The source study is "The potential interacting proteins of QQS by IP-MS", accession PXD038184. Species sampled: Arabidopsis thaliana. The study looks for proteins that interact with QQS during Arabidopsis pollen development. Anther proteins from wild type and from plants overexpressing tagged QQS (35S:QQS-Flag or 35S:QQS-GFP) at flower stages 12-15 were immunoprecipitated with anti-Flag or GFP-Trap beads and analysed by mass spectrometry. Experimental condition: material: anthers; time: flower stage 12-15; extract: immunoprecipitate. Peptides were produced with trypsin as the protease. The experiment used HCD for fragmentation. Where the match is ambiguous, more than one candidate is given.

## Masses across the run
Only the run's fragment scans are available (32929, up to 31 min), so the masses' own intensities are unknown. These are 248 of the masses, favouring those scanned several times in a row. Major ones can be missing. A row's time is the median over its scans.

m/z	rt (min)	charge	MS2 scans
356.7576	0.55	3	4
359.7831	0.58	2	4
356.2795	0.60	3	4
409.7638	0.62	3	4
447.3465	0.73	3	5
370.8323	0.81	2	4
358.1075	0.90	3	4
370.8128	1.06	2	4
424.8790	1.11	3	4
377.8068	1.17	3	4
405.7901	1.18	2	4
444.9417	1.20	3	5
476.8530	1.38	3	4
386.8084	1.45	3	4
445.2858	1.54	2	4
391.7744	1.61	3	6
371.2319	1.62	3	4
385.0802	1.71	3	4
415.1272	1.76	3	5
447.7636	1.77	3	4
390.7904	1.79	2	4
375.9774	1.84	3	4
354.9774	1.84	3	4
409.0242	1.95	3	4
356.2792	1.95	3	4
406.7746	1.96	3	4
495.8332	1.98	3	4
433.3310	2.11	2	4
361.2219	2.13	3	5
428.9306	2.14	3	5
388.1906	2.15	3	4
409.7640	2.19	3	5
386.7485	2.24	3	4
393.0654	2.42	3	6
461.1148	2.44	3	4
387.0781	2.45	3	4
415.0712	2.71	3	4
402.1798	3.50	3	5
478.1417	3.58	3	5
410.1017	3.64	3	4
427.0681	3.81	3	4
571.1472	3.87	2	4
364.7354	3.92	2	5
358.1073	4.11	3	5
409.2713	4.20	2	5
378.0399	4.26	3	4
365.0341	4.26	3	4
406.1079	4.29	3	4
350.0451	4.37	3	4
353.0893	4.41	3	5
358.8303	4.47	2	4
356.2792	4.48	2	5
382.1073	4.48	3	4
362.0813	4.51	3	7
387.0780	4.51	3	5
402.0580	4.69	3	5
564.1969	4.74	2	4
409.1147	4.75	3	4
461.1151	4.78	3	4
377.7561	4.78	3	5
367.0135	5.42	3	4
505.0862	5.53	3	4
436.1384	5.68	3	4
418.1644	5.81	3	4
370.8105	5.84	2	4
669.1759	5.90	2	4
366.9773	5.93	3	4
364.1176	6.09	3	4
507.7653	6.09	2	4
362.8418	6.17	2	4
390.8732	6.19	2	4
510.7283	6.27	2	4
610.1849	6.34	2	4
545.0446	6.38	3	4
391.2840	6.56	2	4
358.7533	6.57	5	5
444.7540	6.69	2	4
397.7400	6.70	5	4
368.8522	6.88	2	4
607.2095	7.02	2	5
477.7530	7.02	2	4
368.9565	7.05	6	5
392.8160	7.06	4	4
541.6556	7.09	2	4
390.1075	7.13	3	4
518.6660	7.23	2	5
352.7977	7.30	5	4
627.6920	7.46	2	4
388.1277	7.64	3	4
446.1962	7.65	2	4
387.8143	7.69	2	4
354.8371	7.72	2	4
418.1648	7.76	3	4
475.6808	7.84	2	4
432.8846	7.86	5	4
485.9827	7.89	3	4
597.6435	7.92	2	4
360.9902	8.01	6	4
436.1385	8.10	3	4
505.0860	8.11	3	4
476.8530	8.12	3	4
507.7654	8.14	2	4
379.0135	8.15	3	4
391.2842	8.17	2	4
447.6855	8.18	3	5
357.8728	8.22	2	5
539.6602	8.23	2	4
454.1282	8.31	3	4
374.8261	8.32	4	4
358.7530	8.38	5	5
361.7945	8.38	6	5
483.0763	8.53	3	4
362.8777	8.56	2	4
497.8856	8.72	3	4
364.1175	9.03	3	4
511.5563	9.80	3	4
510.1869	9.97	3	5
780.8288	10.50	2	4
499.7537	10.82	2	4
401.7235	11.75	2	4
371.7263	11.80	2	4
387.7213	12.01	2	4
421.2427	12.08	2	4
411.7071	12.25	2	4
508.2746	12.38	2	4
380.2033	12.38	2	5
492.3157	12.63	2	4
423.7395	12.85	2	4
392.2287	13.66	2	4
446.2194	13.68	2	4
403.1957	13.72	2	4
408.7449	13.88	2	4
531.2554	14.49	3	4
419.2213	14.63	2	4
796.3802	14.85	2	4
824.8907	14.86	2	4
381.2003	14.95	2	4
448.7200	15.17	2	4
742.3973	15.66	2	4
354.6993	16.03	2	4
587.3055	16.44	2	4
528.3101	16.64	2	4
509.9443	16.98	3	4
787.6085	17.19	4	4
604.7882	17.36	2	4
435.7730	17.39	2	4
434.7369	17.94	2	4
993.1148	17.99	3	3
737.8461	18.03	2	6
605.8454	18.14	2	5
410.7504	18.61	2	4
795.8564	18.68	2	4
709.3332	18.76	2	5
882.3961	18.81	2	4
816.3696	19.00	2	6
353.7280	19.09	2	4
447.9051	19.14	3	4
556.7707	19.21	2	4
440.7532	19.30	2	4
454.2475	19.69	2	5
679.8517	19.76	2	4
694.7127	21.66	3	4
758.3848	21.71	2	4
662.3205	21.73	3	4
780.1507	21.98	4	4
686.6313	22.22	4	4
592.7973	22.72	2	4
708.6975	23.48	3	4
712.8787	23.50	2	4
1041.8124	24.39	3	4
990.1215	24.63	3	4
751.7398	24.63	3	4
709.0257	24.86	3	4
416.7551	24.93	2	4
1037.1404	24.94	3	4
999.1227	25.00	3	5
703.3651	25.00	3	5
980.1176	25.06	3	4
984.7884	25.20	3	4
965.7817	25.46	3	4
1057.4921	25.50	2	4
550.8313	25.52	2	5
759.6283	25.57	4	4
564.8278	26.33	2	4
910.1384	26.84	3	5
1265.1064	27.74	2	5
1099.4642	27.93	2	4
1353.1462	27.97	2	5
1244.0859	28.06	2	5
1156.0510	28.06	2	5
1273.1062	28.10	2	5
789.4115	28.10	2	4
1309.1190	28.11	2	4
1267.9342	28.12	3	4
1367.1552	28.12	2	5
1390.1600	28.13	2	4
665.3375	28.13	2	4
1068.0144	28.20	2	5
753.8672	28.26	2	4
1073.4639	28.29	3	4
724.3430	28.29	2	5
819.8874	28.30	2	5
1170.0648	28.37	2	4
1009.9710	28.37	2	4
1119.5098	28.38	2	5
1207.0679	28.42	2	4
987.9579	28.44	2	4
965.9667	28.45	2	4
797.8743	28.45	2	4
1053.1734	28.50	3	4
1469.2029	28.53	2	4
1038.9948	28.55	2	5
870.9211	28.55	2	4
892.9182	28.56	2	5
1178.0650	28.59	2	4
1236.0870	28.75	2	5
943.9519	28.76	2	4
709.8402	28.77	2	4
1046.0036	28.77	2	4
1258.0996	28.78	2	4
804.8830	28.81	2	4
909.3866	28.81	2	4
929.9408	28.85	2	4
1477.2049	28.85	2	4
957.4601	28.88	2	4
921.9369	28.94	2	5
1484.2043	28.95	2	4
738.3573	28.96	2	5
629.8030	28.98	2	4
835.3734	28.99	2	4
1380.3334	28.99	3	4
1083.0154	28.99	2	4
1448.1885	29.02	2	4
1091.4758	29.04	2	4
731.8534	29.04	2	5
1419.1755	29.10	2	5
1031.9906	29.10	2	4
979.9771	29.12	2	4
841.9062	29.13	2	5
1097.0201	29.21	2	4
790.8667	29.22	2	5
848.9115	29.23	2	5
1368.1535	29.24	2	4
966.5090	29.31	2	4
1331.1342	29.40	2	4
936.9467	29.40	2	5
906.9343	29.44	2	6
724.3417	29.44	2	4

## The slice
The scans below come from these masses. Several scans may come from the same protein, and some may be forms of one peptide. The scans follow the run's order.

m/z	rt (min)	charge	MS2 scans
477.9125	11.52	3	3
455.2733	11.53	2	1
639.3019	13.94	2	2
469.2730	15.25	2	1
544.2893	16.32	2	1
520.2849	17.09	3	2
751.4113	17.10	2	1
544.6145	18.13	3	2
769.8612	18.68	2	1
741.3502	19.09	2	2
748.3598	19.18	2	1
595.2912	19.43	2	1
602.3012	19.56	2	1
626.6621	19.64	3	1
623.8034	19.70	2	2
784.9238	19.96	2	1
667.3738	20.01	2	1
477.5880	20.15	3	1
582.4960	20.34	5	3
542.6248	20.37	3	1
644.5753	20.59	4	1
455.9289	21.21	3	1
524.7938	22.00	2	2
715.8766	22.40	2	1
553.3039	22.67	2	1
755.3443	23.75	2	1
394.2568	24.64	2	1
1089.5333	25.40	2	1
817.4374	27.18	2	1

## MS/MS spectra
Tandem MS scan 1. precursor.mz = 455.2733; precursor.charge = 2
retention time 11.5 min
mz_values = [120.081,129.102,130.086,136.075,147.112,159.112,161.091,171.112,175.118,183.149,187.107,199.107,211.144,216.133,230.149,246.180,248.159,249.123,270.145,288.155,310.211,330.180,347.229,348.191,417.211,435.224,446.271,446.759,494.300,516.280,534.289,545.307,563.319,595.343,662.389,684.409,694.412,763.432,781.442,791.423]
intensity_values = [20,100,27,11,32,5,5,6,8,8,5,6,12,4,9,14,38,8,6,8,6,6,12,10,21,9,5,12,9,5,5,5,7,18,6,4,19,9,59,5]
Ions assigned: Imm-F = 120.081 | y1-18 = 129.102 | y1-17 = 130.086 | y1 = 147.112 | int. SV-28 = 159.112 | int. SV = 187.107 | b2-17 = 199.107 | b2 = 216.133 | y2-18 = 230.149 | y2 = 248.159 | int. TF = 249.123 | int. SVT-18 = 270.145 | int. SVT = 288.155 | int. VTF-18 = 330.180 | y3 = 347.229 | int. VTF = 348.191 | int. SVTF = 435.224 | prec-18^2 = 446.271 | prec-17^2 = 446.759 | y4 = 494.300 | b5-18 = 545.307 | b5 = 563.319 | y5 = 595.343 | b6 = 662.389 | y6 = 694.412 | b7 = 763.432 | y7 = 781.442
Call: KSVTFVTK
Estimated confidence: very strong
From: Nitrilase 1 (NIT1, P32961)

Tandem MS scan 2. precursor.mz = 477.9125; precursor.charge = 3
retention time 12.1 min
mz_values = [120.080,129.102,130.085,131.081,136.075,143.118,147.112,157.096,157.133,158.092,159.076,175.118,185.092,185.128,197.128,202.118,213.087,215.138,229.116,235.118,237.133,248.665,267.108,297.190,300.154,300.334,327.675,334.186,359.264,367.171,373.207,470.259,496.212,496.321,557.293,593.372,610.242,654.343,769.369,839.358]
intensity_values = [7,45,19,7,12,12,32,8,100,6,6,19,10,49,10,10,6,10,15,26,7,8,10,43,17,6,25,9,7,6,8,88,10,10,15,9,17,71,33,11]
Ions assigned: y1-18 = 129.102 | y1-17 = 130.085 | a1 = 131.081 | y1 = 147.112 | b1 = 159.076 | a2 = 202.118 | y4^2 = 248.665 | y5^2 = 297.190 | int. PHV = 334.186 | y3 = 359.264 | b3 = 367.171 | b4 = 496.212 | y4 = 496.321 | y5 = 593.372
Call: [Carbamidomethyl]-TAHEIDDPHVIK
Estimated confidence: moderate
Lower-ranked matches: TAH[Carbamidomethyl]EIDDPHVIK - very weak
From: MLP-like protein 423 (MLP423, Q93VR4)

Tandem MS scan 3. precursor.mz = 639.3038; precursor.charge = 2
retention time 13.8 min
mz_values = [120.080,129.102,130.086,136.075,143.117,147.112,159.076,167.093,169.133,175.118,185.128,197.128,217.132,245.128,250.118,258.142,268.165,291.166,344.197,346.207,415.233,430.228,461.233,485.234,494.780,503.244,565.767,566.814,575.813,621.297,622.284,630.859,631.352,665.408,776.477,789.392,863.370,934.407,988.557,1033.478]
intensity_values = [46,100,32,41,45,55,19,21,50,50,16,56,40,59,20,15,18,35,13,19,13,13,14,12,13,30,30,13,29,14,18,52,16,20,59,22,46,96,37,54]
Ions assigned: Imm-F = 120.080 | y1-18 = 129.102 | y1-17 = 130.086 | y1 = 147.112 | a2 = 217.132 | b2 = 245.128 | y2-17 = 258.142 | int. PVA = 268.165 | b3 = 344.197 | y3 = 346.207 | b4 = 415.233 | y4 = 461.233 | y11^2 = 565.767 | y8 = 863.370 | y9 = 934.407 | y10 = 1033.478
Call: FPVAGSEEDAQK
Estimated confidence: very strong
From: Ubiquitin-activating enzyme E1 1 (UBA1, P93028)

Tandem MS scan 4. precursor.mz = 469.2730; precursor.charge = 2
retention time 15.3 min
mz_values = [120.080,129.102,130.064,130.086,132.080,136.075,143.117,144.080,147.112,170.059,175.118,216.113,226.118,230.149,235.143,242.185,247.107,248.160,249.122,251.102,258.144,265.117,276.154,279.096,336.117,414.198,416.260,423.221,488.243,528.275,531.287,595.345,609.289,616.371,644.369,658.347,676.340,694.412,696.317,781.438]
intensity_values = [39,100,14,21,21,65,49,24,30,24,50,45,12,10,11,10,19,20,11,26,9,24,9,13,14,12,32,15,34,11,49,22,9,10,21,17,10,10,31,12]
Against scan 1, the neutral mass is about 28.00 Da heavier. Shared peaks include that scan's y1, y2, y5, y6 and y7.
Ions assigned: Imm-F = 120.080 | a1 = 129.102 | y1-17 = 130.086 | y1 = 147.112 | b2-18 = 226.118 | y2-18 = 230.149 | y2 = 248.160 | y5 = 595.345 | y6 = 694.412 | y7 = 781.438
Call: [Formyl]-KSVTFVTK
Estimated confidence: moderate
Lower-ranked matches: K[Formyl]SVTFVTK - very weak
From: Nitrilase 1 (NIT1, P32961)

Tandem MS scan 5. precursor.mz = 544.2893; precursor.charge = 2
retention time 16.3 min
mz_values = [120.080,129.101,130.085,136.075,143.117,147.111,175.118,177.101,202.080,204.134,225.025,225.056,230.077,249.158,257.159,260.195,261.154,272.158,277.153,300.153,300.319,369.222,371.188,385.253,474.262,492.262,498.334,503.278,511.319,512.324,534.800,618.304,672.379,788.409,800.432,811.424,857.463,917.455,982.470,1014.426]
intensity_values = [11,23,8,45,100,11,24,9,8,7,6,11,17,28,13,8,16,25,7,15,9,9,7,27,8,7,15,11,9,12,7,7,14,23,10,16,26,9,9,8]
Ions assigned: y1-18 = 129.101 | y1-17 = 130.085 | a1 = 143.117 | y1 = 147.111 | y2 = 261.154 | a2 = 272.158 | b2 = 300.153 | b3 = 371.188 | y4 = 503.278 | y5 = 618.304 | y7 = 788.409 | y8 = 917.455
Call: [Carbamidomethyl]-IEAVDLENK
Estimated confidence: moderate
Lower-ranked matches: IE[Carbamidomethyl]AVDLENK - very weak
From: MLP-like protein 423 (MLP423, Q93VR4)

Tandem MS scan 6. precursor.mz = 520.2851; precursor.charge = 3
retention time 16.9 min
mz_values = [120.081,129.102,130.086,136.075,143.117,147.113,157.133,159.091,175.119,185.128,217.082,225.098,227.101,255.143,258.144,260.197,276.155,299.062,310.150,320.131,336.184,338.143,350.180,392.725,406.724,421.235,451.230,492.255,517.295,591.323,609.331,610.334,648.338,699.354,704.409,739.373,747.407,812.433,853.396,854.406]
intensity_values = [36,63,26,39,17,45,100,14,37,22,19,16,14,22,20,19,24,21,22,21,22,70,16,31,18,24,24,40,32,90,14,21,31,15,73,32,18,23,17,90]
Ions assigned: y1-18 = 129.102 | y1-17 = 130.086 | Imm-Y = 136.075 | y1 = 147.113 | y2-18 = 258.144 | y2 = 276.155 | b5^2 = 350.180 | b6^2 = 406.724 | y5 = 517.295 | y6 = 648.338 | b5 = 699.354 | y7 = 747.407 | b6 = 812.433
Call: KNH[Carbamidomethyl]VYLVMGAIEK
Estimated confidence: moderate
From: Nitrilase 1 (NIT1, P32961), if the peptide is right

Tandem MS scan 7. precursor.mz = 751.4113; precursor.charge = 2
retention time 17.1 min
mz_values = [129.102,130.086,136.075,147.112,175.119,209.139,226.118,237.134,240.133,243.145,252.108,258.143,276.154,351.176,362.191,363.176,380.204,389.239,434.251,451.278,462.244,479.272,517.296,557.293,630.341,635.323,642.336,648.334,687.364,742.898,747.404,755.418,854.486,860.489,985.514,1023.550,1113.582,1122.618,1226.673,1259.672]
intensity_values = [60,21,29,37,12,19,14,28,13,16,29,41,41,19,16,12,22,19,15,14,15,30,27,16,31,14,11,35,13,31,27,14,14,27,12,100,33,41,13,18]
Ions assigned: y1-18 = 129.102 | y1-17 = 130.086 | Imm-Y = 136.075 | y1 = 147.112 | int. HV-28 = 209.139 | b2-17 = 226.118 | int. HV = 237.134 | b2 = 243.145 | int. NH = 252.108 | y2-18 = 258.143 | y2 = 276.154 | int. NHV = 351.176 | b3-18 = 362.191 | b3-17 = 363.176 | b3 = 380.204 | y3 = 389.239 | a4 = 451.278 | b4-17 = 462.244 | b4 = 479.272 | y5 = 517.296 | b10^2 = 557.293 | y11^2 = 630.341 | b5 = 642.336 | y6 = 648.334 | y12^2 = 687.364 | prec-17^2 = 742.898 | y7 = 747.404 | b6 = 755.418 | b7 = 854.486 | y8 = 860.489 | y9 = 1023.550 | b10 = 1113.582 | y10 = 1122.618 | b11 = 1226.673 | y11 = 1259.672
Call: KNHVYLVMGAIEK
Estimated confidence: very strong
From: Nitrilase 1 (NIT1, P32961)

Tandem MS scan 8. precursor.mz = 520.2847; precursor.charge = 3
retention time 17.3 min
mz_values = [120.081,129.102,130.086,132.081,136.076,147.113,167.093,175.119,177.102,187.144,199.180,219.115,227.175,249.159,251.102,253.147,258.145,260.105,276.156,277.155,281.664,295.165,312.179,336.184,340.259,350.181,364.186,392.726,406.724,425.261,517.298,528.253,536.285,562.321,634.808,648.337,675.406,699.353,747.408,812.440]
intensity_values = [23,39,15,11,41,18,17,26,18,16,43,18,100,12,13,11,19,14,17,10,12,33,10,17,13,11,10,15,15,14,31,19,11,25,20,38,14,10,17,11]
Relative to scan 7, this peptide measures about 57.02 Da heavier. The peaks in common include scan 7's y1, y2, y5, y6 and y7. Moved by the same mass: scan 7's b5 to 699.353, b6 to 812.440.
Ions assigned: y1-18 = 129.102 | y1-17 = 130.086 | Imm-Y = 136.076 | y1 = 147.113 | b3^2 = 219.115 | y2-18 = 258.145 | int. MGA = 260.105 | y2 = 276.156 | b5^2 = 350.181 | b6^2 = 406.724 | y5 = 517.298 | y6 = 648.337 | b5 = 699.353 | y7 = 747.408 | b6 = 812.440
Call: KNH[Carbamidomethyl]VYLVMGAIEK
Estimated confidence: weak
Lower-ranked matches: [Carbamidomethyl]-KNHVYLVMGAIEK - very weak
From: Nitrilase 1 (NIT1, P32961), if the peptide is right

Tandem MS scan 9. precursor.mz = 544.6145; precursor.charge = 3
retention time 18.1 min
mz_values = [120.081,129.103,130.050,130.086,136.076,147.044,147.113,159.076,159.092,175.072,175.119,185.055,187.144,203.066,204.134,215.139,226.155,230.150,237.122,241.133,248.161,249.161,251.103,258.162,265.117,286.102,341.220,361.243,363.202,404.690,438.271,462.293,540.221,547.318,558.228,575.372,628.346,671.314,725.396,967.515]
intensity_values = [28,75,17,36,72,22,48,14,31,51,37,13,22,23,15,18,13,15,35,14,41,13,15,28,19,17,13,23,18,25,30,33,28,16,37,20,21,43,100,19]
Ions assigned: Imm-Y = 136.076 | y1 = 175.119 | y7^2 = 363.202 | b7^2 = 404.690 | b5-18 = 540.221 | b5 = 558.228 | y6 = 628.346 | b6 = 671.314 | y7 = 725.396
Call: [Formyl]-YHASAIHVPGPEVAR
Estimated confidence: weak
From: Nitrilase 1 (NIT1, P32961), if the peptide is right

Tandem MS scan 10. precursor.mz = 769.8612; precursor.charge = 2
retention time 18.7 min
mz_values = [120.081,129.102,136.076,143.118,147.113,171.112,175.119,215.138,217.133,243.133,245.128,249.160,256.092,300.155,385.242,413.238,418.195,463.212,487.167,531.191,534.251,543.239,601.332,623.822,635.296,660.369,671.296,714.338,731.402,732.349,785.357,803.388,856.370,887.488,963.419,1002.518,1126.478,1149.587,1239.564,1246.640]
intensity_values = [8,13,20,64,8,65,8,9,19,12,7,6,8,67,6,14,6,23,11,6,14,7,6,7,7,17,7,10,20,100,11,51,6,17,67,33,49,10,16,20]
Ions assigned: y1-18 = 129.102 | Imm-Y = 136.076 | a2 = 143.118 | y1 = 147.113 | b2 = 171.112 | int. IE-28 = 215.138 | int. IE = 243.133 | b3 = 300.155 | a4 = 385.242 | b4 = 413.238 | y4 = 463.212 | y5 = 534.251 | y6 = 635.296 | y7-18 = 714.338 | y7 = 732.349 | y8 = 803.388 | y9 = 963.419 | y10 = 1126.478 | y11 = 1239.564
Call: GIELYC[Carbamidomethyl]APTAD[Carbamidomethyl]GSK
Estimated confidence: moderate
From: Nitrilase 1 (NIT1, P32961) (or a close relative), if the peptide is right

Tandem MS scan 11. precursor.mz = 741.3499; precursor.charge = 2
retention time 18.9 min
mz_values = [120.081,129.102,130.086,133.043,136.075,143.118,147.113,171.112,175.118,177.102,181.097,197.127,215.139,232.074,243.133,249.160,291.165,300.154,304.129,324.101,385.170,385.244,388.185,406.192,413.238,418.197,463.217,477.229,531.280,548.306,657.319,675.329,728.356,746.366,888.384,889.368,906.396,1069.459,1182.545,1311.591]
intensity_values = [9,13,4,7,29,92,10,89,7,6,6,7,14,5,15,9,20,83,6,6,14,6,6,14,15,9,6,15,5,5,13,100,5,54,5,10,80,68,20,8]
Ions assigned: y1-18 = 129.102 | y1-17 = 130.086 | Imm-C(cam) = 133.043 | Imm-Y = 136.075 | a2 = 143.118 | y1 = 147.113 | b2 = 171.112 | int. IE-28 = 215.139 | int. C[Carbamidomethyl]A = 232.074 | int. IE = 243.133 | y3 = 291.165 | b3 = 300.154 | int. YC[Carbamidomethyl] = 324.101 | int. PTAD = 385.170 | a4 = 385.244 | y4-18 = 388.185 | y4 = 406.192 | b4 = 413.238 | y5 = 477.229 | y7-18 = 657.319 | y7 = 675.329 | y8-18 = 728.356 | y8 = 746.366 | y9-18 = 888.384 | y9-17 = 889.368 | y9 = 906.396 | y10 = 1069.459 | y11 = 1182.545 | y12 = 1311.591
Call: GIELYC[Carbamidomethyl]APTADGSK
Estimated confidence: very strong
From: Nitrilase 1 (NIT1, P32961) (or a close relative)

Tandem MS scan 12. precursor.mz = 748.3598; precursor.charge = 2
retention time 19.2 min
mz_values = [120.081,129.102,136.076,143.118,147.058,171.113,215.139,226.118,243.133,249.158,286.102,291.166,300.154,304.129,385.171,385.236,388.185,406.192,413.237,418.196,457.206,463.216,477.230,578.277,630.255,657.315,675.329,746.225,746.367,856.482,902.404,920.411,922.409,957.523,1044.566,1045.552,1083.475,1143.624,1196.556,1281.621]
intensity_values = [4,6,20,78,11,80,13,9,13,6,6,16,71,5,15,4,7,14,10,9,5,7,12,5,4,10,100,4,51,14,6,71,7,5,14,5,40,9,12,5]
Compared with scan 11, the neutral mass is about 14.02 Da heavier. The peaks in common include scan 11's b2, b3, b4, y3, y4, y5, y7 and y8. Shifted by that mass: scan 11's y9 to 920.411, y10 to 1083.475, y11 to 1196.556.
Ions assigned: y1-18 = 129.102 | Imm-Y = 136.076 | a2 = 143.118 | b2 = 171.113 | int. IE-28 = 215.139 | int. IE = 243.133 | y3 = 291.166 | b3 = 300.154 | int. PTAD = 385.171 | y4-18 = 388.185 | y4 = 406.192 | b4 = 413.237 | y5 = 477.230 | y6 = 578.277 | y7-18 = 657.315 | y7 = 675.329 | y8 = 746.367 | y9-18 = 902.404 | y9 = 920.411 | y10 = 1083.475 | y11 = 1196.556
Call: GIELYC[Propionamide]APTADGSK
Estimated confidence: strong
From: Nitrilase 1 (NIT1, P32961) (or a close relative)

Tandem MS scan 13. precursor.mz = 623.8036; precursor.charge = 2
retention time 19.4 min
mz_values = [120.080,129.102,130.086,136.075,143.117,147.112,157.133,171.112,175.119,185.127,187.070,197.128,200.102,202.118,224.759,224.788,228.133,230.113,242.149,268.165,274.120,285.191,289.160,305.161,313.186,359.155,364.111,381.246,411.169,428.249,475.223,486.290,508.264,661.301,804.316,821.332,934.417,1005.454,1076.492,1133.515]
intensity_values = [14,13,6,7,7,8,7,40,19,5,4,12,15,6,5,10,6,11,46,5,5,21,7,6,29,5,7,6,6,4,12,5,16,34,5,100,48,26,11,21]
Ions assigned: a2 = 143.117 | int. AI-28 = 157.133 | b2 = 171.112 | y1 = 175.119 | int. AI = 185.127 | int. GAA = 200.102 | b3 = 242.149 | int. IC[Carbamidomethyl] = 274.120 | a4 = 285.191 | y2 = 289.160 | b4 = 313.186 | y5^2 = 411.169 | y3 = 475.223 | y4 = 661.301 | y5-17 = 804.316 | y5 = 821.332 | y6 = 934.417 | y7 = 1005.454 | y8 = 1076.492 | y9 = 1133.515
Call: LGAAIC[Carbamidomethyl]WE[Carbamidomethyl]NR
Estimated confidence: weak
Lower-ranked matches: IGAAIC[Carbamidomethyl]WE[Carbamidomethyl]NR - weak
From: Nitrilase 1 (NIT1, P32961) (or a close relative)

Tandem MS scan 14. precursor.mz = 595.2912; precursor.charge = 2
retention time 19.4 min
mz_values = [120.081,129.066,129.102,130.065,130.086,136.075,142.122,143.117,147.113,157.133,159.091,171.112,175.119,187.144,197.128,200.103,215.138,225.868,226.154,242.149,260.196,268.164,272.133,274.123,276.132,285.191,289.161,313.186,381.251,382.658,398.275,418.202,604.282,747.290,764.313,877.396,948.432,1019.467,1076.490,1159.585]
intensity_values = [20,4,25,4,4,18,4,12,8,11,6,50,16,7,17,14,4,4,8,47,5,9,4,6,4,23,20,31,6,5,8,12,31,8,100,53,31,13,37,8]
Ions assigned: int. GA = 129.066 | a2 = 143.117 | Imm-W = 159.091 | b2 = 171.112 | y1 = 175.119 | int. GAA = 200.103 | b3 = 242.149 | y2-17 = 272.133 | int. IC[Carbamidomethyl] = 274.123 | a4 = 285.191 | y2 = 289.161 | b4 = 313.186 | y5^2 = 382.658 | y3 = 418.202 | y4 = 604.282 | y5-17 = 747.290 | y5 = 764.313 | y6 = 877.396 | y7 = 948.432 | y8 = 1019.467 | y9 = 1076.490
Call: LGAAIC[Carbamidomethyl]WENR
Estimated confidence: moderate
Lower-ranked matches: IGAAIC[Carbamidomethyl]WENR - very weak
From: Nitrilase 1 (NIT1, P32961) (or a close relative)

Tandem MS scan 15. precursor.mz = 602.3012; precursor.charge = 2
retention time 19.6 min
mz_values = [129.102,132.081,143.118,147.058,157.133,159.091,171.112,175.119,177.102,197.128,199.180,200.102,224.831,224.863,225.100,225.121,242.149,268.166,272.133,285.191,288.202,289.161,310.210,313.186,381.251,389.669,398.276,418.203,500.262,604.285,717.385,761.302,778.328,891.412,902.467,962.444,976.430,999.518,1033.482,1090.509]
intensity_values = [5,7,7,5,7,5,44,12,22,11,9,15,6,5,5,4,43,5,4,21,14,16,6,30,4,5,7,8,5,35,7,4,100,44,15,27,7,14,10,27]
Ions assigned: a2 = 143.118 | Imm-W = 159.091 | b2 = 171.112 | y1 = 175.119 | int. GAA = 200.102 | b3 = 242.149 | y2-17 = 272.133 | a4 = 285.191 | y2 = 289.161 | b4 = 313.186 | y5^2 = 389.669 | y3 = 418.203 | y4 = 604.285 | y5-17 = 761.302 | y5 = 778.328 | y6 = 891.412 | y7 = 962.444 | y8 = 1033.482 | y9 = 1090.509
Call: LGAAIC[Propionamide]WENR
Estimated confidence: weak
Lower-ranked matches: IGAAIC[Propionamide]WENR - weak
From: Nitrilase 1 (NIT1, P32961) (or a close relative)

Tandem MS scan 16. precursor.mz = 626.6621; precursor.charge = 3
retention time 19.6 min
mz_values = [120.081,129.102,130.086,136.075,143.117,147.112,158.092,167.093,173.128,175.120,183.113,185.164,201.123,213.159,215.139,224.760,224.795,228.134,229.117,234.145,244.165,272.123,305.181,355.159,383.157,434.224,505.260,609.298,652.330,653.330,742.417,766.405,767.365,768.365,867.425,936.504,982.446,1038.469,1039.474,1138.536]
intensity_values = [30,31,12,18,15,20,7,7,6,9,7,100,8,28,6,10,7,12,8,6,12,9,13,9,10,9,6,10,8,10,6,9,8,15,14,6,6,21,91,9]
Ions assigned: no assignments
Call: none found

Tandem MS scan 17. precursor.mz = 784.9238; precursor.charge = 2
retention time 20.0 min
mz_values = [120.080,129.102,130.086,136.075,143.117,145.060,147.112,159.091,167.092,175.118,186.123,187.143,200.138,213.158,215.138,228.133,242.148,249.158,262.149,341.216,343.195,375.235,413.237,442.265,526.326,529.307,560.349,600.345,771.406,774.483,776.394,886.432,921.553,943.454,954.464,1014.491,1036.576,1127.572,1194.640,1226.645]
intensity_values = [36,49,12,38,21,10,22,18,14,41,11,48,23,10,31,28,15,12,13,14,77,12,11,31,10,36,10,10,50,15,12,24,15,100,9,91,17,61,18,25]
Ions assigned: int. GS = 145.060 | y1 = 175.118 | a2 = 187.143 | int. QV-28 = 200.138 | int. VL = 213.158 | b2 = 215.138 | int. QV = 228.133 | int. IQ = 242.148 | int. IQV = 341.216 | b3 = 343.195 | y3 = 375.235 | b4 = 442.265 | y5 = 529.307 | y6 = 600.345 | y8 = 771.406 | y9 = 886.432 | y10 = 943.454 | y11 = 1014.491 | y12 = 1127.572 | y13 = 1226.645
Call: TIQVLAGDGNAPGSIR
Estimated confidence: very strong
From: MLP-like protein 423 (MLP423, Q93VR4)

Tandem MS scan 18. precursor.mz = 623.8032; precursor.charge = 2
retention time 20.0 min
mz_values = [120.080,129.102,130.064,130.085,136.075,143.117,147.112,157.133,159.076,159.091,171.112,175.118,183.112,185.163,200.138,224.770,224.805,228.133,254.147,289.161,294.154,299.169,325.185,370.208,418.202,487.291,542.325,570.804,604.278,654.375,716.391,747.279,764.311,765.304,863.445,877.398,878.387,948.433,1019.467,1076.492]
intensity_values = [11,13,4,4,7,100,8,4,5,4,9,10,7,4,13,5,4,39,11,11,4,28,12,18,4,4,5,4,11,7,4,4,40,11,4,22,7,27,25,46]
Ions assigned: a1 = 143.117 | Imm-W = 159.091 | b1 = 171.112 | y1 = 175.118 | a2 = 200.138 | b2 = 228.133 | y2 = 289.161 | b3 = 299.169 | b4 = 370.208 | y3 = 418.202 | y4 = 604.278 | y5-17 = 747.279 | y5 = 764.311 | y6 = 877.398 | y7 = 948.433 | y8 = 1019.467 | y9 = 1076.492
Call: [Carbamidomethyl]-LGAAIC[Carbamidomethyl]WENR
Estimated confidence: weak
Lower-ranked matches: [Carbamidomethyl]-IGAAIC[Carbamidomethyl]WENR - weak
From: Nitrilase 1 (NIT1, P32961) (or a close relative)

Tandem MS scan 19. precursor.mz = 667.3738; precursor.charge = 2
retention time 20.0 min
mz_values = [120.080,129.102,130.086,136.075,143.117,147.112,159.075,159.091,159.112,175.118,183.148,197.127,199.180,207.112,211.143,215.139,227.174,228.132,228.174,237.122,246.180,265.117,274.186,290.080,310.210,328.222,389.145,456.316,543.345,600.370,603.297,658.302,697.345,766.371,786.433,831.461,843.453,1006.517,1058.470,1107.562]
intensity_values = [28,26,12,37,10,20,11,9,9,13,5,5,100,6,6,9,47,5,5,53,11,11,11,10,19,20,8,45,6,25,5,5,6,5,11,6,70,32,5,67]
Ions assigned: y1-18 = 129.102 | y1-17 = 130.086 | Imm-Y = 136.075 | y1 = 147.112 | int. PL-28 = 183.148 | int. IT-18 = 197.127 | a2 = 199.180 | int. PL = 211.143 | int. IT = 215.139 | b2 = 227.174 | int. TY-28 = 237.122 | y2 = 246.180 | int. TY = 265.117 | b3-18 = 310.210 | b3 = 328.222 | y4 = 456.316 | y5 = 543.345 | y6 = 600.370 | y7 = 786.433 | y8 = 843.453 | y9 = 1006.517 | y10 = 1107.562
Call: LITYGE[Carbamidomethyl]GSPLVK
Estimated confidence: strong
From: MLP-like protein 423 (MLP423, Q93VR4)

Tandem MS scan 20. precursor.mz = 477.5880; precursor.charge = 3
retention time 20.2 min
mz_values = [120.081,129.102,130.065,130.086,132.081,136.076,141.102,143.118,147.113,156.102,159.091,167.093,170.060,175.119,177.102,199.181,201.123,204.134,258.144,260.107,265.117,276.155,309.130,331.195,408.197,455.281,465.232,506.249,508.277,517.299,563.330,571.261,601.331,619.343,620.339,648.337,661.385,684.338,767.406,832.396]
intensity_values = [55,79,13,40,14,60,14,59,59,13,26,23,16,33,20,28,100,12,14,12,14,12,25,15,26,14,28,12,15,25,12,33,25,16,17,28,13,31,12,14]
Against scan 7, the neutral mass is about 71.07 Da lighter. The peaks in common include scan 7's y1, y2, y5 and y6. Shifted by that mass: that scan's b3 to 309.130 (b2 here), b4 to 408.197 (b3 here), b5 to 571.261 (b4 here).
Ions assigned: y1-18 = 129.102 | y1-17 = 130.086 | Imm-Y = 136.076 | y1 = 147.113 | y2-18 = 258.144 | int. MGA = 260.107 | y2 = 276.155 | b2 = 309.130 | b3 = 408.197 | y5 = 517.299 | b4 = 571.261 | y6 = 648.337
Call: [Carbamidomethyl]-NHVYLVMGAIEK
Estimated confidence: weak
Lower-ranked matches: NH[Carbamidomethyl]VYLVMGAIEK - very weak
From: Nitrilase 1 (NIT1, P32961), if the peptide is right

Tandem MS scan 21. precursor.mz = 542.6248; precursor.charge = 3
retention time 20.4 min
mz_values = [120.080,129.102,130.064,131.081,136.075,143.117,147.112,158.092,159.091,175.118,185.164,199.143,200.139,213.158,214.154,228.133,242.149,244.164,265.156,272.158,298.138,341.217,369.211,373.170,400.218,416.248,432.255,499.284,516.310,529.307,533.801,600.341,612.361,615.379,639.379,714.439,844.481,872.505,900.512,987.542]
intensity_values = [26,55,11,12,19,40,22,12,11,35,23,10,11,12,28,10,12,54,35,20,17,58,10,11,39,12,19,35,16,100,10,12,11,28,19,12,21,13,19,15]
Against scan 17, the neutral mass is about 57.02 Da heavier. Recurring here: scan 17's y1, y5 and y6. Moved by the same mass: scan 17's b2 to 272.158, b3 to 400.218, b4 to 499.284, y3 to 432.255 (y4 here).
Ions assigned: a1 = 131.081 | y1-17 = 158.092 | y1 = 175.118 | int. VL-28 = 185.164 | int. QV-28 = 200.139 | int. VL = 213.158 | int. IQ-28 = 214.154 | int. QV = 228.133 | int. IQ = 242.149 | a2 = 244.164 | y5^2 = 265.156 | b2 = 272.158 | int. IQV = 341.217 | b3 = 400.218 | y4 = 432.255 | b4 = 499.284 | y5 = 529.307 | y6 = 600.341 | b5 = 612.361
Call: [Carbamidomethyl]-TIQVLAGDGNAPGSIR
Estimated confidence: moderate
From: MLP-like protein 423 (MLP423, Q93VR4), if the peptide is right

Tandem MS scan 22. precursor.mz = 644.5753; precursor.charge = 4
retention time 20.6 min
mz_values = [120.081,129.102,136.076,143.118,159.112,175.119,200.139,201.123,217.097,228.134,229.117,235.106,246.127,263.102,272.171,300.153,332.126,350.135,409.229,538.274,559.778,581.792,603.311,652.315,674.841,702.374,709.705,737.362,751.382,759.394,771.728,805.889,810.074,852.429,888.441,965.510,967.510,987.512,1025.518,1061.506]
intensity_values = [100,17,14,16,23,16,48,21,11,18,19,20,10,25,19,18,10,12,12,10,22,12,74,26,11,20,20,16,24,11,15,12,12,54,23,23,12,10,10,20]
Ions assigned: Imm-F = 120.081 | Imm-Y = 136.076 | y1 = 175.119 | int. TV = 201.123 | a2 = 235.106 | b2 = 263.102 | y2 = 272.171 | b3-18 = 332.126 | b3 = 350.135 | y3 = 409.229 | y4 = 538.274 | y5 = 652.315 | y18^3 = 709.705 | b13^2 = 737.362 | y6 = 751.382 | y20^3 = 771.728 | b14^2 = 805.889 | y21^3 = 810.074 | y7 = 852.429 | y8 = 965.510
Call: FDSVGHYSRPDVLHLTVNEHPR
Estimated confidence: very strong
From: Nitrilase 1 (NIT1, P32961)

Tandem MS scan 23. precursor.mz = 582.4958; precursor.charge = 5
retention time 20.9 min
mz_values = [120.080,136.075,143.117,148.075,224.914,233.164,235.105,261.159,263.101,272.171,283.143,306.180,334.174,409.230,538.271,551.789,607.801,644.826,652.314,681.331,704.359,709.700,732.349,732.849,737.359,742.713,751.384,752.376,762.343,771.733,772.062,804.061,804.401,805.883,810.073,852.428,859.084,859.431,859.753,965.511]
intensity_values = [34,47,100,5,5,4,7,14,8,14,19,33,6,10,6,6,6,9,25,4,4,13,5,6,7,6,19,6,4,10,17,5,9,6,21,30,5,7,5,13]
Against scan 22, the neutral mass is about 333.17 Da heavier. Recurring here: that scan's y4, y5, y6, y7, y8, y18^3, y20^3 and y21^3.
Ions assigned: Imm-F = 120.080 | Imm-Y = 136.075 | a1 = 143.117 | int. FD-28 = 235.105 | int. FD = 263.101 | y2 = 272.171 | a2 = 306.180 | b2 = 334.174 | y3 = 409.230 | y4 = 538.271 | y9^2 = 551.789 | y5 = 652.314 | y18^3 = 709.700 | y19^3 = 742.713 | y6 = 751.384 | y20^3 = 771.733 | y20^3 13C = 772.062 | y21^3 = 810.073 | y7 = 852.428 | y8 = 965.511
Call: [Carbamidomethyl]-LYFDSVGHYSRPDVLHLTVNEHPR
Estimated confidence: moderate
From: Nitrilase 1 (NIT1, P32961), if the peptide is right

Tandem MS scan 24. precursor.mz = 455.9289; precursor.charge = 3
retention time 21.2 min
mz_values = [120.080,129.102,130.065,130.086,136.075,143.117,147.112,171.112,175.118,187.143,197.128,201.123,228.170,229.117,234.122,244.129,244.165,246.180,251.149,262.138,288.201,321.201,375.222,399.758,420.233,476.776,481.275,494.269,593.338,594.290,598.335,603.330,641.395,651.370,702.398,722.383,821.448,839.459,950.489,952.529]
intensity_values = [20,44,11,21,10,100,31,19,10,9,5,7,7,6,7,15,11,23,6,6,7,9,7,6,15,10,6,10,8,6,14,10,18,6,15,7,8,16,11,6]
Ions assigned: y1-18 = 129.102 | y1-17 = 130.086 | a2 = 143.117 | y1 = 147.112 | b2 = 171.112 | int. LS = 201.123 | y2-18 = 228.170 | int. VE = 229.117 | int. SGV = 244.129 | y2 = 246.180 | int. LH = 251.149 | y3 = 375.222 | y7^2 = 420.233 | y8^2 = 476.776 | y11^2 = 598.335 | y5 = 603.330 | y6 = 702.398 | y7-18 = 821.448 | y7 = 839.459
Call: GLSGVLHVEVEVK
Estimated confidence: very strong
From: MLP-like protein 423 (MLP423, Q93VR4)

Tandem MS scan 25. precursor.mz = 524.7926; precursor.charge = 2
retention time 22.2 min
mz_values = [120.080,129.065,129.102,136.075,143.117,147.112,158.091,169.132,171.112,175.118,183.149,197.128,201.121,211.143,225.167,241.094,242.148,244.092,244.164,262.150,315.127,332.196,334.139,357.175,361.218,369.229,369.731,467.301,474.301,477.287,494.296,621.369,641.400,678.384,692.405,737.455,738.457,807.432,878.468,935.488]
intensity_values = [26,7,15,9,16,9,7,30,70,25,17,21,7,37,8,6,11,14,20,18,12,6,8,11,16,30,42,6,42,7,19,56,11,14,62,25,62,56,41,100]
Ions assigned: Imm-F = 120.080 | int. GA = 129.065 | a2 = 143.117 | y1-17 = 158.091 | b2 = 171.112 | y1 = 175.118 | b3 = 242.148 | int. GAD = 244.092 | y2 = 262.150 | int. GADA = 315.127 | int. AFL = 332.196 | int. DAF = 334.139 | b4 = 357.175 | y3 = 361.218 | y4 = 474.301 | y5 = 621.369 | y6 = 692.405 | y7 = 807.432 | y8 = 878.468 | y9 = 935.488
Call: LGADAFLVSR
Estimated confidence: very strong
From: Cinnamyl alcohol dehydrogenase 7 (CAD7, Q02971) (or a close relative)

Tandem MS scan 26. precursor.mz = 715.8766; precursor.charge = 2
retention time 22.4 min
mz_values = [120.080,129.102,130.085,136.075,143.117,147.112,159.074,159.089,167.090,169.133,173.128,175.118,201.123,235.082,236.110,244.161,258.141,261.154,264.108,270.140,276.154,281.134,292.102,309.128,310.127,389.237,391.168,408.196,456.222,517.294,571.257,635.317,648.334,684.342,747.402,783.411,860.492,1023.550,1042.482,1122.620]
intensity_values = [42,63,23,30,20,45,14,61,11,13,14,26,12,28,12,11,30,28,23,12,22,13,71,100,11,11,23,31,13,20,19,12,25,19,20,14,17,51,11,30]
Ions assigned: y1-18 = 129.102 | y1-17 = 130.085 | Imm-Y = 136.075 | y1 = 147.112 | y2-18 = 258.141 | y2 = 276.154 | a2 = 281.134 | b2-17 = 292.102 | b2 = 309.128 | y3 = 389.237 | b3-17 = 391.168 | b3 = 408.196 | y5 = 517.294 | b4 = 571.257 | y6 = 648.334 | b5 = 684.342 | y7 = 747.402 | b6 = 783.411 | y8 = 860.492 | y9 = 1023.550 | y10 = 1122.620
Call: NH[Carbamidomethyl]VYLVMGAIEK
Estimated confidence: weak
Lower-ranked matches: [Carbamidomethyl]-NHVYLVMGAIEK - very weak
From: Nitrilase 1 (NIT1, P32961), if the peptide is right

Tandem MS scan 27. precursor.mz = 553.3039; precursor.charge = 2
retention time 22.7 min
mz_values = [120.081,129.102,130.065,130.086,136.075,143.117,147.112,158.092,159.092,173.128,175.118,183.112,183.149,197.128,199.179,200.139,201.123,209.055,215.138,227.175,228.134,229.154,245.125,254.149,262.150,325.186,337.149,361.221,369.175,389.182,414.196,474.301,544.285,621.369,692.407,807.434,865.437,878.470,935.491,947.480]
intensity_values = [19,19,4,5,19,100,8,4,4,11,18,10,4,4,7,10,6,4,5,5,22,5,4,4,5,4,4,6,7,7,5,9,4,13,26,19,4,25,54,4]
Compared with scan 25, the neutral mass is about 57.02 Da heavier. The peaks in common include that scan's y2, y3, y4, y5, y6, y7, y8 and y9. Shifted by that mass: that scan's b2 to 228.134, b4 to 414.196.
Ions assigned: Imm-F = 120.081 | a1 = 143.117 | y1-17 = 158.092 | y1 = 175.118 | a2 = 200.139 | b2 = 228.134 | y2-17 = 245.125 | y2 = 262.150 | y3 = 361.221 | b4 = 414.196 | y4 = 474.301 | y5 = 621.369 | y6 = 692.407 | y7 = 807.434 | y8 = 878.470 | y9 = 935.491
Call: [Carbamidomethyl]-LGADAFLVSR
Estimated confidence: strong
From: Cinnamyl alcohol dehydrogenase 7 (CAD7, Q02971) (or a close relative)

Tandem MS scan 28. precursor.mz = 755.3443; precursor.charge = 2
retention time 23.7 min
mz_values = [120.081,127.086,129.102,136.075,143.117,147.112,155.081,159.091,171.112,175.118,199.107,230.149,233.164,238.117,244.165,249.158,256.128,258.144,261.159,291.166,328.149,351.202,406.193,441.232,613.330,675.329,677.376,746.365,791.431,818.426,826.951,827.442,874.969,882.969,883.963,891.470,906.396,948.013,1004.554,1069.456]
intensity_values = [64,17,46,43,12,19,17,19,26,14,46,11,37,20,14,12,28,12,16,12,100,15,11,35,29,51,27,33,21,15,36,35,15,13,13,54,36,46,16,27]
Relative to scan 11, the neutral mass is about 27.99 Da heavier. Shared peaks include scan 11's y1, y3, y4, y7, y8, y9 and y10. Moved by the same mass: scan 11's b2 to 199.107, b3 to 328.149, b4 to 441.232.
Ions assigned: y1-18 = 129.102 | Imm-Y = 136.075 | y1 = 147.112 | a2 = 171.112 | b2 = 199.107 | y3 = 291.166 | b3 = 328.149 | y4 = 406.193 | b4 = 441.232 | y7 = 675.329 | y8 = 746.365 | y9 = 906.396 | y10 = 1069.456
Call: [Formyl]-GIELYC[Carbamidomethyl]APTADGSK
Estimated confidence: strong
From: Nitrilase 1 (NIT1, P32961) (or a close relative)

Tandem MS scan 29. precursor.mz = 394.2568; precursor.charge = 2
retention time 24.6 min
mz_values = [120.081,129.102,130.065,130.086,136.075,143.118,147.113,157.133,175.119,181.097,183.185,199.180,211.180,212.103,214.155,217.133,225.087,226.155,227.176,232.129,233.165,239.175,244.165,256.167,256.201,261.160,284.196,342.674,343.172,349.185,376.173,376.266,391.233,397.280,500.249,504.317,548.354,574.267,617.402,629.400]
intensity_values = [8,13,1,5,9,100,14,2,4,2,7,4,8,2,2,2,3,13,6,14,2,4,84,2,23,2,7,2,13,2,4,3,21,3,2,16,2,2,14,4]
Ions assigned: Imm-F = 120.081 | y1-18 = 129.102 | y1-17 = 130.086 | a2 = 143.118 | y1 = 147.113 | int. LI-28 = 199.180 | y2-18 = 226.155 | int. LI = 227.176 | int. LF-28 = 233.165 | y2 = 244.165 | a3 = 256.201 | int. LF = 261.160 | b3 = 284.196 | y3 = 391.233 | b4 = 397.280 | y4 = 504.317 | y5 = 617.402
Call: GLILFPK
Estimated confidence: very strong
From: Uncharacterized protein (C24_LOCUS3399, A0A5S9WIT7)

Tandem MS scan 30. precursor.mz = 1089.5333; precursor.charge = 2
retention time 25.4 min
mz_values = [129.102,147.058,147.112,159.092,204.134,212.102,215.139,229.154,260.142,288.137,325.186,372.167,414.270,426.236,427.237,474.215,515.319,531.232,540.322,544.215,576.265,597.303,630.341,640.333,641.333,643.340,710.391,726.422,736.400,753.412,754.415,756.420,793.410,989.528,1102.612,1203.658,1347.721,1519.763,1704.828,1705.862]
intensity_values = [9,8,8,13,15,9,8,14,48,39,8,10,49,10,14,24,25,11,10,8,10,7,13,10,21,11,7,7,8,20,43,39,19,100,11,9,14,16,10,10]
Ions assigned: y1-18 = 129.102 | a1 = 147.058 | y1 = 147.112 | Imm-W = 159.092 | y2 = 204.134 | int. TI = 215.139 | a2 = 260.142 | b2 = 288.137 | int. WGQ = 372.167 | y4 = 414.270 | b3 = 474.215 | y5 = 515.319 | b4 = 531.232 | int. PVYDT = 576.265 | y6 = 630.341 | y7 = 793.410 | y9 = 989.528 | y10 = 1102.612 | y11 = 1203.658 | y13 = 1347.721 | y15 = 1519.763 | y17 = 1704.828
Call: C[Propionamide]IWGQGDGSTIPVYDTPIGK
Estimated confidence: moderate
From: Nitrilase 1 (NIT1, P32961) (or a close relative), if the peptide is right

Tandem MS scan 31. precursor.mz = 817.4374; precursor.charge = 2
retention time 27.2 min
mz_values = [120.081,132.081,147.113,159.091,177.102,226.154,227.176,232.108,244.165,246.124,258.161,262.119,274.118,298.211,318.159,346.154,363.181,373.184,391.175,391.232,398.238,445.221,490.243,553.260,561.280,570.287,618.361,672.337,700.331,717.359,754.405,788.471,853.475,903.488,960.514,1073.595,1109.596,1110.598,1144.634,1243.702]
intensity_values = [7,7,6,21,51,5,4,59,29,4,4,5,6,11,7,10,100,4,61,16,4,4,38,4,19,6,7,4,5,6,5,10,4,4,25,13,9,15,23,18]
Ions assigned: Imm-F = 120.081 | y1 = 147.113 | Imm-W = 159.091 | a1 = 177.102 | y2-18 = 226.154 | y2 = 244.165 | a2 = 363.181 | b2 = 391.175 | y3 = 391.232 | int. GINL = 398.238 | b3 = 490.243 | b4 = 561.280 | y5 = 618.361 | y7 = 788.471 | y8 = 903.488 | y9 = 960.514 | y10 = 1073.595 | y11 = 1144.634 | y12 = 1243.702
Call: [Carbamidomethyl]-FWVALGDGINLFPK
Estimated confidence: moderate
From: MLP-like protein 423 (MLP423, Q93VR4), if the peptide is right

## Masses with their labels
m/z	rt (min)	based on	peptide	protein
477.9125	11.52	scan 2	[Carbamidomethyl]-TAHEIDDPHVIK (site uncertain)	MLP423
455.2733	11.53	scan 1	KSVTFVTK	NIT1
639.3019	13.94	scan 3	FPVAGSEEDAQK	UBA1
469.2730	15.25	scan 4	[Formyl]-KSVTFVTK (site uncertain)	NIT1
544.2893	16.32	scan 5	[Carbamidomethyl]-IEAVDLENK (site uncertain)	MLP423
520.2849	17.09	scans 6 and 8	KNH[Carbamidomethyl]VYLVMGAIEK (uncertain)	NIT1, if the peptide is right
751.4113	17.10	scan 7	KNHVYLVMGAIEK	NIT1
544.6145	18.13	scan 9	[Formyl]-YHASAIHVPGPEVAR (only a guess)	NIT1, if the peptide is right
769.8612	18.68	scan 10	GIELYC[Carbamidomethyl]APTAD[Carbamidomethyl]GSK (uncertain)	NIT1 (or a close relative), if the peptide is right
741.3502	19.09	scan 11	GIELYC[Carbamidomethyl]APTADGSK	NIT1 (or a close relative)
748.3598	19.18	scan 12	GIELYC[Propionamide]APTADGSK	NIT1 (or a close relative)
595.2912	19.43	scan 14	LGAAIC[Carbamidomethyl]WENR (I or L uncertain)	NIT1 (or a close relative)
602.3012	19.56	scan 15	LGAAIC[Propionamide]WENR (I or L uncertain)	NIT1 (or a close relative)
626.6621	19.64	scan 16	unknown	-
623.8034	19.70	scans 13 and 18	LGAAIC[Carbamidomethyl]WE[Carbamidomethyl]NR (I or L uncertain)	NIT1 (or a close relative)
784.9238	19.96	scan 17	TIQVLAGDGNAPGSIR	MLP423
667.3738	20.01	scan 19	LITYGE[Carbamidomethyl]GSPLVK	MLP423
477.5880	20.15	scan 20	[Carbamidomethyl]-NHVYLVMGAIEK (uncertain)	NIT1, if the peptide is right
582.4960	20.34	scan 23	[Carbamidomethyl]-LYFDSVGHYSRPDVLHLTVNEHPR (uncertain)	NIT1, if the peptide is right
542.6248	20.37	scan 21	[Carbamidomethyl]-TIQVLAGDGNAPGSIR (uncertain)	MLP423, if the peptide is right
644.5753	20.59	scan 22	FDSVGHYSRPDVLHLTVNEHPR	NIT1
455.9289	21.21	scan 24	GLSGVLHVEVEVK	MLP423
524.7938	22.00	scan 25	LGADAFLVSR	CAD7 (or a close relative)
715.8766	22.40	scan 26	NH[Carbamidomethyl]VYLVMGAIEK (only a guess)	NIT1, if the peptide is right
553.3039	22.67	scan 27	[Carbamidomethyl]-LGADAFLVSR	CAD7 (or a close relative)
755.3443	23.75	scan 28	[Formyl]-GIELYC[Carbamidomethyl]APTADGSK	NIT1 (or a close relative)
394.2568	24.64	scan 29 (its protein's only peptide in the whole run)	GLILFPK	Uncharacterized protein (A0A5S9WIT7) (rests on one peptide)
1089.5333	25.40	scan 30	C[Propionamide]IWGQGDGSTIPVYDTPIGK (uncertain)	NIT1 (or a close relative), if the peptide is right
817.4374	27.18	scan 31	[Carbamidomethyl]-FWVALGDGINLFPK (uncertain)	MLP423, if the peptide is right

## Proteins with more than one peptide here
- Scans 1, 4, 7, 11, 12, 13, 14, 15, 18, 22 and 28: 5 peptides of Nitrilase 1 (NIT1, P32961). These scans cover residues 116-128, 181-190, 202-215 and 307-336 of its 346 residues. 2 of the peptides could also come from a close relative. Scans 6, 8, 9, 10, 20, 23, 26 and 30 may belong here too.
- Scans 2, 5, 17, 19 and 24: 5 peptides of MLP-like protein 423 (MLP423, Q93VR4). These scans cover residues 2-14, 41-68, 74-82 and 124-135 of its 155 residues. Scans 21 and 31 may belong here too.